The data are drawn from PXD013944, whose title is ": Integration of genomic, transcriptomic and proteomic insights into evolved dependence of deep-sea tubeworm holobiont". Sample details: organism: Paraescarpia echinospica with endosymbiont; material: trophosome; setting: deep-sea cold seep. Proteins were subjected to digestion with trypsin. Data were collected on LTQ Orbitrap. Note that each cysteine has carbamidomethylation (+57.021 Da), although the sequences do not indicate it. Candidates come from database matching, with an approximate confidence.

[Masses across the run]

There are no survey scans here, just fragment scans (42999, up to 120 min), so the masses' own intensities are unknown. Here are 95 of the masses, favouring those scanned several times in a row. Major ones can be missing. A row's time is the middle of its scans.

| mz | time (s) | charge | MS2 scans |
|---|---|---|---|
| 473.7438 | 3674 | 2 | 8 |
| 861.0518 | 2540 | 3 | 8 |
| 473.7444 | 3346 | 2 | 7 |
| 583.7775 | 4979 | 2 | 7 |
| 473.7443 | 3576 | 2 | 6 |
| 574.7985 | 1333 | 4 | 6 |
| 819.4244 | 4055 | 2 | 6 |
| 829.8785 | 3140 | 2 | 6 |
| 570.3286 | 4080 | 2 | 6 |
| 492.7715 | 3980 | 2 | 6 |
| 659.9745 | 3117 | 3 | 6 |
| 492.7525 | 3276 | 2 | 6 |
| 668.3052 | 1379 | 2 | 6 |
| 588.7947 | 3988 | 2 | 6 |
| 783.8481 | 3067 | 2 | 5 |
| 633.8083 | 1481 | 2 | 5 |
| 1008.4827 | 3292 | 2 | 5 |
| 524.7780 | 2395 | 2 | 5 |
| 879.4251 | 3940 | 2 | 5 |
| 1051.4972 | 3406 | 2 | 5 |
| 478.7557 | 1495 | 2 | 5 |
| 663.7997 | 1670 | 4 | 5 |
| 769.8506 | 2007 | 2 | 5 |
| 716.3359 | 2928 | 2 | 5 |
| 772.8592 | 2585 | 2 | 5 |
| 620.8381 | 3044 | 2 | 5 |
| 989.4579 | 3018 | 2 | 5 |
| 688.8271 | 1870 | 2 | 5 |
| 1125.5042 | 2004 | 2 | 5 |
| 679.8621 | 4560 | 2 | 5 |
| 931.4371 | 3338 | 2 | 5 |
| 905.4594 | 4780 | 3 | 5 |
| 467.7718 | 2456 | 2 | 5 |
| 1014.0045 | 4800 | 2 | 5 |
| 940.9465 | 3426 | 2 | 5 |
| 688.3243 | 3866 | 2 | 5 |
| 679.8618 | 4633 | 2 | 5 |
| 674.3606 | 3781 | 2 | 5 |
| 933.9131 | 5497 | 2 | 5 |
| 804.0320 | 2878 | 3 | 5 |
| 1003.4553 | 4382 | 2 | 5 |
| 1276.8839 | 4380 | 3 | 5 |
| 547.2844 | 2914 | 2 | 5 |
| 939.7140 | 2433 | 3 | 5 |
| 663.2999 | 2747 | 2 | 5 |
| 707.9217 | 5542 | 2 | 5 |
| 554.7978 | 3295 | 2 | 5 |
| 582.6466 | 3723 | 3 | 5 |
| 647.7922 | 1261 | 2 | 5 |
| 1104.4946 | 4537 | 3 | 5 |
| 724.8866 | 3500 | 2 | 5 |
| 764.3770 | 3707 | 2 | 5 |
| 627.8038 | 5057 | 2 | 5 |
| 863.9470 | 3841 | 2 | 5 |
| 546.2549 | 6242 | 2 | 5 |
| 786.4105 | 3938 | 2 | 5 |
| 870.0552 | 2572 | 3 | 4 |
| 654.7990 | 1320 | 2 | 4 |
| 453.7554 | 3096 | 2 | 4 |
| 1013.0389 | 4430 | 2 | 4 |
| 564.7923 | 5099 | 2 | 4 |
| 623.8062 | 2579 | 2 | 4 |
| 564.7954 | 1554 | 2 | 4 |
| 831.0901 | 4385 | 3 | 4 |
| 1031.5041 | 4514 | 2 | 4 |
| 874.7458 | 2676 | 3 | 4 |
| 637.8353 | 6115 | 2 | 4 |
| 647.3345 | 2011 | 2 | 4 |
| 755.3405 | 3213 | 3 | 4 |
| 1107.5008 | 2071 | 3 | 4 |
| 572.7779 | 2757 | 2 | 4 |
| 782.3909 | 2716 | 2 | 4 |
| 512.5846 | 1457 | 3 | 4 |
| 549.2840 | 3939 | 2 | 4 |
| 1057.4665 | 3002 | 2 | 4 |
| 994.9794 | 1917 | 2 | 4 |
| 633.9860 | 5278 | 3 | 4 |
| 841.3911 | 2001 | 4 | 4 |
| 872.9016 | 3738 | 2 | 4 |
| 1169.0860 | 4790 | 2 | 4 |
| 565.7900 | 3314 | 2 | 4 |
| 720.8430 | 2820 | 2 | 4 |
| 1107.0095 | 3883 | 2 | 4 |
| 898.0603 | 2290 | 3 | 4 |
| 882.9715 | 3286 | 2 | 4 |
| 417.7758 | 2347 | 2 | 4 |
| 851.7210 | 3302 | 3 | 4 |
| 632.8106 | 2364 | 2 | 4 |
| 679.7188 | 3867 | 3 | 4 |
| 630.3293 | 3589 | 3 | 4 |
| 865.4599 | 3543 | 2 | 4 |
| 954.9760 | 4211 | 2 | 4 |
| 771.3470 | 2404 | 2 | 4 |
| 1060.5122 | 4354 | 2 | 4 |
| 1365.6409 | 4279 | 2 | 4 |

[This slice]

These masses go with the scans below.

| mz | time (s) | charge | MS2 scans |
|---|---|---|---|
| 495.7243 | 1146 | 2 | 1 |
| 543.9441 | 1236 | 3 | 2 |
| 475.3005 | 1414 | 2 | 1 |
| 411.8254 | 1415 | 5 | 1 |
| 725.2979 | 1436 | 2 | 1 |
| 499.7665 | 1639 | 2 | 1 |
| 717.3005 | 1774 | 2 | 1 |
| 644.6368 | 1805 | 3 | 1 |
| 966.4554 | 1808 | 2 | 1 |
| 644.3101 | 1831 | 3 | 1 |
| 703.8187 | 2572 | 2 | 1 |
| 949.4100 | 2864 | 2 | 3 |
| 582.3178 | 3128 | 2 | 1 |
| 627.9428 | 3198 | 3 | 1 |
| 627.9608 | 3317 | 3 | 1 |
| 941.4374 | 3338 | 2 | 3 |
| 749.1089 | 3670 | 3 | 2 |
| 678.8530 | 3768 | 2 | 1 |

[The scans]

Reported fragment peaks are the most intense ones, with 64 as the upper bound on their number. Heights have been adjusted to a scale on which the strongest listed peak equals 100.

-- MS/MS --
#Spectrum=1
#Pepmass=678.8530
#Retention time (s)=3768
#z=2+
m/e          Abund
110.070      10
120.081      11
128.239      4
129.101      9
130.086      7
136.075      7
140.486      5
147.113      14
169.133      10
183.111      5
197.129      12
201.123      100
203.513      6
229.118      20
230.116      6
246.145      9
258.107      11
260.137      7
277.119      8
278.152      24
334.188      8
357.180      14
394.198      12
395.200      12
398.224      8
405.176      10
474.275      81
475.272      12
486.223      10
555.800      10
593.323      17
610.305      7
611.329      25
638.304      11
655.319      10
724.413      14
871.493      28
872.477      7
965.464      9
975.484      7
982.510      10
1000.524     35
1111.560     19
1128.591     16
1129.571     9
Putative peptide: DIQEFLHPVMK - 99%
Ions assigned:
m/z 110.07: Imm-H
m/z 120.08: Imm-F
m/z 129.10: y1-H2O+
m/z 130.09: y1-NH3+
m/z 147.11: y1+
m/z 169.13: internal PV-CO
m/z 197.13: internal PV
m/z 201.12: a2+
m/z 229.12: b2+
m/z 258.11: internal QE
m/z 277.12: internal EF
m/z 278.15: y2+
m/z 334.19: internal HPV
m/z 357.18: b3+
m/z 405.18: internal QEF
m/z 474.28: y4+
m/z 486.22: b4+
m/z 555.80: y9-H2O++
m/z 611.33: y5+
m/z 724.41: y6+
m/z 871.49: y7+
m/z 982.51: y8-H2O+
m/z 1000.52: y8+
m/z 1111.56: y9-NH3+
m/z 1128.59: y9+

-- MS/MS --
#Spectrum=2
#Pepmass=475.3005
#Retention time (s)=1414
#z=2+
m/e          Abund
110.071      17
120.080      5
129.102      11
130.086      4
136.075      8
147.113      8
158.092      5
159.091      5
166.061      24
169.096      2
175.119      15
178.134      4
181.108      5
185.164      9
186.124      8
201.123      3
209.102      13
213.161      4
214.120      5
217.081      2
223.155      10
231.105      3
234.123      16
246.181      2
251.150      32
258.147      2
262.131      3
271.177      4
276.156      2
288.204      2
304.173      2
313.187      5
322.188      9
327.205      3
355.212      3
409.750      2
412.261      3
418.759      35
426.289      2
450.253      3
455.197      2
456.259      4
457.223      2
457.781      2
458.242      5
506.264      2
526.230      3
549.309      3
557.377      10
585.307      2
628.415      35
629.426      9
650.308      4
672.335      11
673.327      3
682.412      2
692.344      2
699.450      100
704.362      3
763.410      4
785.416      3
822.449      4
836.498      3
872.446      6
Putative peptide: IHAAGLVIR - 99%
Ions assigned:
m/z 110.07: Imm-H
m/z 158.09: y1-NH3+
m/z 175.12: y1+
m/z 181.11: internal HA-CO
m/z 185.16: internal LV-CO
m/z 209.10: internal HA
m/z 213.16: internal LV
m/z 223.16: a2+
m/z 251.15: b2+
m/z 271.18: y2-NH3+
m/z 288.20: y2+
m/z 304.17: b3-H2O+
m/z 313.19: internal AAGL
m/z 322.19: b3+
m/z 418.76: y8++
m/z 557.38: y5+
m/z 628.42: y6+
m/z 699.45: y7+

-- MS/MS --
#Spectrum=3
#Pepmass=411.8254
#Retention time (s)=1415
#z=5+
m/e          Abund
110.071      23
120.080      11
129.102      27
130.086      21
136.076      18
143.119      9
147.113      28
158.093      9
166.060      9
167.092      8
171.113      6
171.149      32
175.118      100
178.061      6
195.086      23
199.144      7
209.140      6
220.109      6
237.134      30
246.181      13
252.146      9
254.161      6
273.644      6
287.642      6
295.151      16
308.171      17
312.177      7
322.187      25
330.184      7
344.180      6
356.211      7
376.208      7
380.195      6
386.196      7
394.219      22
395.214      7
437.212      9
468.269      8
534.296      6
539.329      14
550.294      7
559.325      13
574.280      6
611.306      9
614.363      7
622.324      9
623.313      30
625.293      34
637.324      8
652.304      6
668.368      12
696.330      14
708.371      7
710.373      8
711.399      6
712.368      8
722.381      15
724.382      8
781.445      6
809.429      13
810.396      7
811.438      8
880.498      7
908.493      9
Putative peptide: LGHIEHTNPTDRPELVVK - 90%
Ions assigned:
m/z 110.07: Imm-H
m/z 129.10: y1-H2O+
m/z 130.09: y1-NH3+
m/z 143.12: a2+
m/z 147.11: y1+
m/z 171.11: b2+
m/z 246.18: y2+
m/z 308.17: b3+
m/z 344.18: b6++
m/z 550.29: b5+

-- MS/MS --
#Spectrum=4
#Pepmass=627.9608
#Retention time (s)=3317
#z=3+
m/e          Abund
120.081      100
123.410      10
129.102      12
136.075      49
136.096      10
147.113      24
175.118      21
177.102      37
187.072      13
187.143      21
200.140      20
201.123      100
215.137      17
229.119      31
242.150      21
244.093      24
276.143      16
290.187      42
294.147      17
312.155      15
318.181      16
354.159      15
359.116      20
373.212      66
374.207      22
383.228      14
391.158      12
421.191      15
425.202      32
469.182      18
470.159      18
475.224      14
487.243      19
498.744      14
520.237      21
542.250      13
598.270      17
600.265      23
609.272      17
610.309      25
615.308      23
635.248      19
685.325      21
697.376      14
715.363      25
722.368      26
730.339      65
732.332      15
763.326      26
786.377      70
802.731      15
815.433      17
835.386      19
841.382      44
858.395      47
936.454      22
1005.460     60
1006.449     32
Putative peptide: IQDAGDYLFQDQNPEK via the M+1 peak - 99%
Ions assigned:
m/z 120.08: Imm-F
m/z 129.10: y1-H2O+
m/z 136.08: Imm-Y
m/z 147.11: y1+
m/z 242.15: b2+
m/z 244.09: internal DAG
m/z 373.21: y3+
m/z 391.16: internal FQD
m/z 421.19: y7-NH3++
m/z 487.24: y4+
m/z 600.27: b6+
m/z 615.31: y5+
m/z 730.34: y6+
m/z 763.33: b7+
m/z 841.38: y7-NH3+
m/z 858.40: y7+
m/z 1005.46: y8+
m/z 1006.45: b9-NH3+

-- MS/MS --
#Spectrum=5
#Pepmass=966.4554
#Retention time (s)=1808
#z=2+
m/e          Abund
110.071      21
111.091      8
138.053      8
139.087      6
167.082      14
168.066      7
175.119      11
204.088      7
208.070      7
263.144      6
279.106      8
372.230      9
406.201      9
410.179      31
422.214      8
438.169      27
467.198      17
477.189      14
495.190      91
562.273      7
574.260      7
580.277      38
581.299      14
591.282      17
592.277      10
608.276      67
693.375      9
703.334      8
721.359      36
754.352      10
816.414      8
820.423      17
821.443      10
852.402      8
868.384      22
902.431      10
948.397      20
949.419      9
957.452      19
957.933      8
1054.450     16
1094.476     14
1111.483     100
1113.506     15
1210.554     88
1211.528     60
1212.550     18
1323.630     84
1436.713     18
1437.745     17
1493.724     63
Putative peptide: DAGGHGIIVGGENYGQGSSR via the M+1 peak - 99%
Ions assigned:
m/z 110.07: Imm-H
m/z 175.12: y1+
m/z 406.20: y4+
m/z 410.18: a5+
m/z 438.17: b5+
m/z 467.20: a6+
m/z 477.19: b6-H2O+
m/z 495.19: b6+
m/z 574.26: y6-NH3+
m/z 580.28: b13-H2O++
m/z 591.28: y6+
m/z 608.28: b7+
m/z 721.36: b8+
m/z 754.35: y7+
m/z 820.42: b9+
m/z 868.38: y8+
m/z 957.45: precursor-NH3++
m/z 1054.45: y10+
m/z 1111.48: y11+
m/z 1210.55: y12+
m/z 1323.63: y13+
m/z 1436.71: y14+
m/z 1493.72: y15+

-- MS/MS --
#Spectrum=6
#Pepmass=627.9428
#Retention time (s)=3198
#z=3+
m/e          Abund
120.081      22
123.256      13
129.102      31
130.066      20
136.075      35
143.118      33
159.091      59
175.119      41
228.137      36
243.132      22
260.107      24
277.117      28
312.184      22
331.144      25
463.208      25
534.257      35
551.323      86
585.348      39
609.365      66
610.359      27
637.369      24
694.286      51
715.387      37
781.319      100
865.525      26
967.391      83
Putative peptide: MQAAVDQGLWSCAQCR via the M+1 peak - 85% / MQAAVDQ(deam)GLWSCAQCR - 5%
Either deamidation, or the instrument picked a heavier isotope.
Ions assigned for the leading candidate:
m/z 159.09: Imm-W
m/z 175.12: y1+
m/z 260.11: b2+
m/z 331.14: b3+
m/z 463.21: y3+
m/z 694.29: y5+
m/z 781.32: y6+
m/z 967.39: y7+

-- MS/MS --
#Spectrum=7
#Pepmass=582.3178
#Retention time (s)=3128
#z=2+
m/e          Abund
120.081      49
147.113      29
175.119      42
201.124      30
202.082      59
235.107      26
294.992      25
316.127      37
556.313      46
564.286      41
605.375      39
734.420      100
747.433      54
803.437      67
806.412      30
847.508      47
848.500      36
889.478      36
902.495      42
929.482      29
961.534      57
Putative peptide: SNNIEFLVAR via the M+1 peak - 99%
Ions assigned:
m/z 120.08: Imm-F
m/z 175.12: y1+
m/z 202.08: b2+
m/z 316.13: b3+
m/z 605.38: y5+
m/z 734.42: y6+
m/z 847.51: y7+
m/z 961.53: y8+

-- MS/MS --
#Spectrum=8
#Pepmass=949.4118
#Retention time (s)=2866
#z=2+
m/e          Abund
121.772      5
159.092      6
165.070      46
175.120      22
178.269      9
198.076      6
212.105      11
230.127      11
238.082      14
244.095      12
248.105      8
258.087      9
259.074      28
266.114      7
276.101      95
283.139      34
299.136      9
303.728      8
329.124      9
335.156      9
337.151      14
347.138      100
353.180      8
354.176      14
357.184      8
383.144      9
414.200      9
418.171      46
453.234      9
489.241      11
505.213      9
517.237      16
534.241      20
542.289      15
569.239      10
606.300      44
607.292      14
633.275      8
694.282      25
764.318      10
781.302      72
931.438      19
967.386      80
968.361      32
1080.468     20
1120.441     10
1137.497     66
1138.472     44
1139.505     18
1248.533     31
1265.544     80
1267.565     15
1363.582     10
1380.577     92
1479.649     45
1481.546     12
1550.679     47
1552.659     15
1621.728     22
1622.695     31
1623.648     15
Putative peptide: M(ox)QAAVDQGLWSCAQCR via the M+1 peak - 99%
Ions assigned:
m/z 159.09: Imm-W
m/z 175.12: y1+
m/z 212.11: b2-CH4SO+
m/z 248.11: a2+
m/z 258.09: b2-H2O+
m/z 259.07: b2-NH3+
m/z 276.10: b2+
m/z 283.14: b3-CH4SO+
m/z 329.12: b3-H2O+
m/z 335.16: y2+
m/z 347.14: b3+
m/z 354.18: b4-CH4SO+
m/z 414.20: internal AVDQ
m/z 418.17: b4+
m/z 517.24: b5+
m/z 534.24: y4+
m/z 569.24: y9++
m/z 633.28: y10++
m/z 694.28: y5+
m/z 781.30: y6+
m/z 967.39: y7+
m/z 1080.47: y8+
m/z 1137.50: y9+
m/z 1248.53: y10-NH3+
m/z 1265.54: y10+
m/z 1363.58: b12+
m/z 1380.58: y11+
m/z 1479.65: y12+
m/z 1550.68: y13+
m/z 1621.73: y14+

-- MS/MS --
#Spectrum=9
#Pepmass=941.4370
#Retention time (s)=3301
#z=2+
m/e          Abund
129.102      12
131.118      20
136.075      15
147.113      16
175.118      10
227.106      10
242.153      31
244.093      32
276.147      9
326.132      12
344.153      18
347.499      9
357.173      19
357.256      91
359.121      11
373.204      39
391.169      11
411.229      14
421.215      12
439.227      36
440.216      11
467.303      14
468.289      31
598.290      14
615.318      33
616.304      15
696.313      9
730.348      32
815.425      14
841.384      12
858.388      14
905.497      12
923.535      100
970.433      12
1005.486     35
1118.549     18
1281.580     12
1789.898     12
Putative peptide: IQDAGDYLFQDQNPEK via the M+1 peak - 99%
Ions assigned:
m/z 129.10: y1-H2O+
m/z 136.08: Imm-Y
m/z 147.11: y1+
m/z 242.15: b2+
m/z 244.09: internal DAG
m/z 357.17: b3+
m/z 359.12: internal DAGD
m/z 373.20: y3+
m/z 598.29: y5-NH3+
m/z 615.32: y5+
m/z 730.35: y6+
m/z 841.38: y7-NH3+
m/z 858.39: y7+
m/z 1005.49: b9-H2O+
m/z 1118.55: y9+

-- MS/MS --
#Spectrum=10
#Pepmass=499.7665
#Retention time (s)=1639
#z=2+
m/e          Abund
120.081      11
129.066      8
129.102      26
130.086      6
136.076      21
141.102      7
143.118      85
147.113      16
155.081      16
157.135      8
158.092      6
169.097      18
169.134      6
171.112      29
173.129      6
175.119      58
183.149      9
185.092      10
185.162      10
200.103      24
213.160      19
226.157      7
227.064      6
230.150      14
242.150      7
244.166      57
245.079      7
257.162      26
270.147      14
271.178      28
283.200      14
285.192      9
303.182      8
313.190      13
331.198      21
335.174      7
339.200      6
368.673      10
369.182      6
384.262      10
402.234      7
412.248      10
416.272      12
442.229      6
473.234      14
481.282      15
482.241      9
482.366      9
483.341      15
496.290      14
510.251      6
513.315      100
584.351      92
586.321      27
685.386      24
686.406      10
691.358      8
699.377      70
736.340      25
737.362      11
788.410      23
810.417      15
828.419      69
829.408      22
Putative peptide: GLEDAPLQR - 98%
Ions assigned:
m/z 141.10: internal AP-CO
m/z 143.12: a2+
m/z 158.09: y1-NH3+
m/z 169.10: internal AP
m/z 171.11: b2+
m/z 175.12: y1+
m/z 242.15: internal LQ
m/z 257.16: y4++
m/z 339.20: internal PLQ
m/z 496.29: y4-NH3+
m/z 513.32: y4+
m/z 584.35: y5+
m/z 699.38: y6+
m/z 810.42: y7-H2O+
m/z 828.42: y7+

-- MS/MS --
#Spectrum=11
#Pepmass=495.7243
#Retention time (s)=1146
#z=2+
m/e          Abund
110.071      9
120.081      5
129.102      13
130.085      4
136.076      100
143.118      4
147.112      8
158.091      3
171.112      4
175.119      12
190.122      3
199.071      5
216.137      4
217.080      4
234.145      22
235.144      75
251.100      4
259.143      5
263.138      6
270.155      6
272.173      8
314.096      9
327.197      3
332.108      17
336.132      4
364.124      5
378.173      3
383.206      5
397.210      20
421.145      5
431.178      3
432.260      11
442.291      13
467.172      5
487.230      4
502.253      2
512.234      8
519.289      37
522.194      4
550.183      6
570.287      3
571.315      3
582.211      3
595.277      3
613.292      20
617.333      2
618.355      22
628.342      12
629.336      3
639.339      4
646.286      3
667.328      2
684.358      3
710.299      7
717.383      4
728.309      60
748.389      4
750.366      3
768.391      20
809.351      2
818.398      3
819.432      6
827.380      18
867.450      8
Putative peptide: YVDTDYSK - 99%
Ions assigned:
m/z 129.10: y1-H2O+
m/z 130.09: y1-NH3+
m/z 136.08: Imm-Y
m/z 147.11: y1+
m/z 216.14: y2-H2O+
m/z 234.15: y2+
m/z 235.14: a2+
m/z 263.14: b2+
m/z 314.10: internal DTD-H2O
m/z 332.11: internal DTD
m/z 378.17: b3+
m/z 397.21: y3+
m/z 431.18: internal VDTD
m/z 512.23: y4+
m/z 595.28: y5-H2O+
m/z 613.29: y5+
m/z 710.30: y6-H2O+
m/z 728.31: y6+
m/z 827.38: y7+

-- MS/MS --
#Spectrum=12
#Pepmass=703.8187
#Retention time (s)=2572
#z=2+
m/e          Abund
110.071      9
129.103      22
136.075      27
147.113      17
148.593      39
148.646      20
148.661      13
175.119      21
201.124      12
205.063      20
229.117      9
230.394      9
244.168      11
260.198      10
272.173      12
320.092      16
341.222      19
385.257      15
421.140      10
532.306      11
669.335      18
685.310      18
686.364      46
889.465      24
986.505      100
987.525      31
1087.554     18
Putative peptide: M(ox)GDTPGGQFDIPR - 99%
Ions assigned:
m/z 175.12: y1+
m/z 201.12: internal DI-CO
m/z 205.06: b2+
m/z 229.12: internal DI
m/z 272.17: y2+
m/z 320.09: b3+
m/z 385.26: y3+
m/z 421.14: b4+
m/z 889.47: y8+
m/z 986.51: y9+
m/z 1087.55: y10+

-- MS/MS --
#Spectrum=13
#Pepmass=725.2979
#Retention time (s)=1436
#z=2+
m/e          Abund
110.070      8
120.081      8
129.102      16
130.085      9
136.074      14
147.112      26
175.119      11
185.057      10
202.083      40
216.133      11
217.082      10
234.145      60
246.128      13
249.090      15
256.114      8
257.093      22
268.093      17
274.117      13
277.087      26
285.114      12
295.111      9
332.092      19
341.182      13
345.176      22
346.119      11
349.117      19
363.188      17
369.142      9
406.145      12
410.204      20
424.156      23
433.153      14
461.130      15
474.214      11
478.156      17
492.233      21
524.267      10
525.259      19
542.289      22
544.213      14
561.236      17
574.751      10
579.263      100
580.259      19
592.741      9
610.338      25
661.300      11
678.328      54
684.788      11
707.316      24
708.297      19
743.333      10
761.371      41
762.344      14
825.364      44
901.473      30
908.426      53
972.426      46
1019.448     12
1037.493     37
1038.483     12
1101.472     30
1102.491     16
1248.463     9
Putative peptide: SNM(ox)EFM(ox)VSEESK - 99%
Ions assigned:
m/z 120.08: Imm-F
m/z 129.10: y1-H2O+
m/z 130.09: y1-NH3+
m/z 147.11: y1+
m/z 185.06: b2-NH3+
m/z 202.08: b2+
m/z 216.13: y2-H2O+
m/z 217.08: internal SE
m/z 234.15: y2+
m/z 249.09: internal M(ox)E-CO
m/z 277.09: internal M(ox)E
m/z 295.11: internal FM(ox)
m/z 332.09: b3-NH3+
m/z 345.18: y3-H2O+
m/z 349.12: b3+
m/z 363.19: y3+
m/z 433.15: internal SEES
m/z 461.13: b4-NH3+
m/z 474.21: y4-H2O+
m/z 478.16: b4+
m/z 492.23: y4+
m/z 579.26: y5+
m/z 661.30: y6-NH3+
m/z 678.33: y6+
m/z 761.37: y7-CH4SO+
m/z 825.36: y7+
m/z 972.43: y8+
m/z 1101.47: y9+

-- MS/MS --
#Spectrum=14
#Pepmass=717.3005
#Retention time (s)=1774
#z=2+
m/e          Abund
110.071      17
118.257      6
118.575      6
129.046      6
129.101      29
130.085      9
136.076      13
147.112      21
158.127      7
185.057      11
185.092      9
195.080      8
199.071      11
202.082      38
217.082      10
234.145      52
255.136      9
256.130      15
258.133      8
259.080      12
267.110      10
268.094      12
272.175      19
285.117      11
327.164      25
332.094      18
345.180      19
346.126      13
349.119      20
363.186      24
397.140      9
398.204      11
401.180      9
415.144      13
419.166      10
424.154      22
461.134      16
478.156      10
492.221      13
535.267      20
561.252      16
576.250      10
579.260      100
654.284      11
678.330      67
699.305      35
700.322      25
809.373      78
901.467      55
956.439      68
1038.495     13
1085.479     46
Compared with scan 13, this peptide measures about 15.99 Da lighter. The peaks in common include that scan's b2+, b3+, b4+, y1+, y2+, y3+, y5+ and y6+. Moved by the same mass: scan 13's y7+ to 809.37, y8+ to 956.44, y9+ to 1085.48.
Putative peptide: SNM(ox)EFMVSEESK - 99%
Ions assigned:
m/z 129.10: y1-H2O+
m/z 130.09: y1-NH3+
m/z 147.11: y1+
m/z 185.06: b2-NH3+
m/z 199.07: internal SE-H2O
m/z 202.08: b2+
m/z 217.08: internal SE
m/z 234.15: y2+
m/z 285.12: b3-CH4SO+
m/z 332.09: b3-NH3+
m/z 345.18: y3-H2O+
m/z 346.13: internal SEE
m/z 349.12: b3+
m/z 363.19: y3+
m/z 424.15: internal M(ox)EF
m/z 461.13: b4-NH3+
m/z 478.16: b4+
m/z 561.25: y5-H2O+
m/z 579.26: y5+
m/z 678.33: y6+
m/z 809.37: y7+
m/z 956.44: y8+
m/z 1085.48: y9+

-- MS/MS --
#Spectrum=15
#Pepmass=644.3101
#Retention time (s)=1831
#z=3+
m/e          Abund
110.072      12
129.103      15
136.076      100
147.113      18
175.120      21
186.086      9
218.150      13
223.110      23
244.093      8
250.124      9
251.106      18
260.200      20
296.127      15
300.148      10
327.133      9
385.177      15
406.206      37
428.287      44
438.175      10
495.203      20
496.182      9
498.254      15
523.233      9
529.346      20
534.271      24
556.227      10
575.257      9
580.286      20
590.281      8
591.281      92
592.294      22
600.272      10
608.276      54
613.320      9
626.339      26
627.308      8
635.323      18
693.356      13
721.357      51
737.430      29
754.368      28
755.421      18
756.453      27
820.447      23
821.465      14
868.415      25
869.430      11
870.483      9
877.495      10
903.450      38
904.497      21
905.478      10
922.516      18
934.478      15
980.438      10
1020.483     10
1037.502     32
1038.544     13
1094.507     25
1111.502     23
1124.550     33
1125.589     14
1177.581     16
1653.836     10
Putative peptide: DAGGHGIIVGGENYGQGSSR - 90%
Ions assigned:
m/z 110.07: Imm-H
m/z 136.08: Imm-Y
m/z 175.12: y1+
m/z 244.09: b3+
m/z 406.21: y4+
m/z 438.18: b5+
m/z 495.20: b6+
m/z 534.27: y5+
m/z 580.29: b13-H2O++
m/z 591.28: y6+
m/z 608.28: b7+
m/z 721.36: b8+
m/z 820.45: b9+
m/z 934.48: b11+
m/z 1177.58: b13+

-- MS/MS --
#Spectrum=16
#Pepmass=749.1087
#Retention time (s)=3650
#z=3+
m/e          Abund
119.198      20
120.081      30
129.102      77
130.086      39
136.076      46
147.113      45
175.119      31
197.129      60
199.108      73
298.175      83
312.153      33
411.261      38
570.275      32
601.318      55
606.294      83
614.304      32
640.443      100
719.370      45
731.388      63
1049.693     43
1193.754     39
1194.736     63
Putative peptide: TPVIGNNQGGLSGPAIKPVALLK via the M+1 peak - 90%
Ions assigned:
m/z 129.10: y1-H2O+
m/z 130.09: y1-NH3+
m/z 147.11: y1+
m/z 197.13: internal PV
m/z 199.11: b2+
m/z 298.18: b3+
m/z 411.26: b4+
m/z 640.44: y6+
m/z 1049.69: y10+
m/z 1193.75: y12+

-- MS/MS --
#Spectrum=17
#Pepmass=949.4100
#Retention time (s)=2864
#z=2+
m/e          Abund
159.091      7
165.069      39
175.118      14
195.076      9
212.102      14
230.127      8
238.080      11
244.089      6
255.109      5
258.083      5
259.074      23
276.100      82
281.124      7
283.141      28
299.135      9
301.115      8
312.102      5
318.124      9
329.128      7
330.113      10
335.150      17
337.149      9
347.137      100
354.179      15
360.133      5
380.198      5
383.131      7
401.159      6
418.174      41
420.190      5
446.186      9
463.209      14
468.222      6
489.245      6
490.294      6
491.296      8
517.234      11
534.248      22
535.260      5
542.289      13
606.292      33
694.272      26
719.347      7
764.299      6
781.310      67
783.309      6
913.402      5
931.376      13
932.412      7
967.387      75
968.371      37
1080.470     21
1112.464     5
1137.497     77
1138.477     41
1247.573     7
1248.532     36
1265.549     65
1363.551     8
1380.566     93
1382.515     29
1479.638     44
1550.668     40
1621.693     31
Putative peptide: M(ox)QAAVDQGLWSCAQCR via the M+1 peak - 99%
Ions assigned:
m/z 159.09: Imm-W
m/z 175.12: y1+
m/z 212.10: b2-CH4SO+
m/z 259.07: b2-NH3+
m/z 276.10: b2+
m/z 283.14: b3-CH4SO+
m/z 301.12: internal DQG
m/z 318.12: y2-NH3+
m/z 329.13: b3-H2O+
m/z 330.11: b3-NH3+
m/z 335.15: y2+
m/z 347.14: b3+
m/z 354.18: b4-CH4SO+
m/z 360.13: internal CAQ
m/z 418.17: b4+
m/z 446.19: y3-NH3+
m/z 463.21: y3+
m/z 534.25: y4+
m/z 694.27: y5+
m/z 781.31: y6+
m/z 913.40: b9-NH3+
m/z 967.39: y7+
m/z 1080.47: y8+
m/z 1137.50: y9+
m/z 1248.53: y10-NH3+
m/z 1265.55: y10+
m/z 1363.55: b12+
m/z 1380.57: y11+
m/z 1479.64: y12+
m/z 1550.67: y13+
m/z 1621.69: y14+

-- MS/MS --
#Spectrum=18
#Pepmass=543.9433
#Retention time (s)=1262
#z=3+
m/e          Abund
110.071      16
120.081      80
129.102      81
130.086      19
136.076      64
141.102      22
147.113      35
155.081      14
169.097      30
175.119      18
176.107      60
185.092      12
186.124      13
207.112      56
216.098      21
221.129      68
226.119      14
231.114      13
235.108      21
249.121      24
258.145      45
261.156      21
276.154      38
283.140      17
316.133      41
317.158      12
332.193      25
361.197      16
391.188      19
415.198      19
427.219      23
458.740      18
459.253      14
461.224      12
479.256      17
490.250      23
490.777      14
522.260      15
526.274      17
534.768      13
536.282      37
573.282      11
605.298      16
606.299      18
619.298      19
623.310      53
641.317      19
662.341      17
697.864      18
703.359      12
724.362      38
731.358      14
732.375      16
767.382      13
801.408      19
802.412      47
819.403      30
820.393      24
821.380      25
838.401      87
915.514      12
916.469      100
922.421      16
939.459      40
Putative peptide: PAM(ox)VNGKPSLEVDEK - 99%
Ions assigned:
m/z 129.10: y1-H2O+
m/z 130.09: y1-NH3+
m/z 141.10: a2+
m/z 147.11: y1+
m/z 169.10: b2+
m/z 258.15: y2-H2O+
m/z 276.15: y2+
m/z 316.13: b3+
m/z 391.19: y3+
m/z 415.20: b4+
m/z 427.22: internal PSLE
m/z 458.74: y8++
m/z 490.25: y4+
m/z 619.30: y5+
m/z 641.32: internal PSLEVD
m/z 731.36: y13++
m/z 732.38: y6+
m/z 801.41: y7-H2O+
m/z 819.40: y7+
m/z 916.47: y8+

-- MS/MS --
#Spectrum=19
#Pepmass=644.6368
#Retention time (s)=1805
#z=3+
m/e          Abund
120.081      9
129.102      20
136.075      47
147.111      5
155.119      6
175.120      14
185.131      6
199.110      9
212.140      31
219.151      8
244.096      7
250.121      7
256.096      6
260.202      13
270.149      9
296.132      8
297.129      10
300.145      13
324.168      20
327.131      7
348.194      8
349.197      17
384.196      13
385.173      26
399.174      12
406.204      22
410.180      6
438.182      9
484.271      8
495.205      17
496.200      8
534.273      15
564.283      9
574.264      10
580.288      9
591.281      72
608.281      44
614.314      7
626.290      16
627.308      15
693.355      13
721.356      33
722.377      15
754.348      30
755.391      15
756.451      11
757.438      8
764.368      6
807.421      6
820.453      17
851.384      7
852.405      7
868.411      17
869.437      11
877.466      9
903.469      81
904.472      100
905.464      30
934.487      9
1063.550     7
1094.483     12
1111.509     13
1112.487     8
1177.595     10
Putative peptide: DAGGHGIIVGGENYGQGSSR via the M+1 peak - 95%
Ions assigned:
m/z 136.08: Imm-Y
m/z 175.12: y1+
m/z 244.10: b3+
m/z 406.20: y4+
m/z 410.18: a5+
m/z 438.18: b5+
m/z 495.21: b6+
m/z 534.27: y5+
m/z 574.26: y6-NH3+
m/z 580.29: b13-H2O++
m/z 591.28: y6+
m/z 608.28: b7+
m/z 721.36: b8+
m/z 754.35: y7+
m/z 851.38: y8-NH3+
m/z 868.41: y8+
m/z 877.47: b10+
m/z 934.49: b11+

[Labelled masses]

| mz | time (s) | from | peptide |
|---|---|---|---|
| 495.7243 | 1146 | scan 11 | YVDTDYSK |
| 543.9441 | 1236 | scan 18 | PAM(ox)VNGKPSLEVDEK |
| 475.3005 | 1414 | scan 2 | IHAAGLVIR |
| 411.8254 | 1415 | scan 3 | LGHIEHTNPTDRPELVVK |
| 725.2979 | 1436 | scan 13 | SNM(ox)EFM(ox)VSEESK |
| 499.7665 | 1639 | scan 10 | GLEDAPLQR |
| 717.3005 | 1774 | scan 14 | SNM(ox)EFMVSEESK |
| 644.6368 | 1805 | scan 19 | DAGGHGIIVGGENYGQGSSR via the M+1 peak |
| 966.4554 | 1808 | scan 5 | DAGGHGIIVGGENYGQGSSR via the M+1 peak |
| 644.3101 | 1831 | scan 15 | DAGGHGIIVGGENYGQGSSR |
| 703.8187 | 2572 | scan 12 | M(ox)GDTPGGQFDIPR |
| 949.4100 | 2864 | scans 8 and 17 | M(ox)QAAVDQGLWSCAQCR via the M+1 peak |
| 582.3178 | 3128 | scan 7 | SNNIEFLVAR via the M+1 peak |
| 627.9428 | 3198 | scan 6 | MQAAVDQGLWSCAQCR via the M+1 peak |
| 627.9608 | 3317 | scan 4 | IQDAGDYLFQDQNPEK via the M+1 peak |
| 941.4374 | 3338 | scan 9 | IQDAGDYLFQDQNPEK via the M+1 peak |
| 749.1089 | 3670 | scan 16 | TPVIGNNQGGLSGPAIKPVALLK via the M+1 peak |
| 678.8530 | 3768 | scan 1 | DIQEFLHPVMK |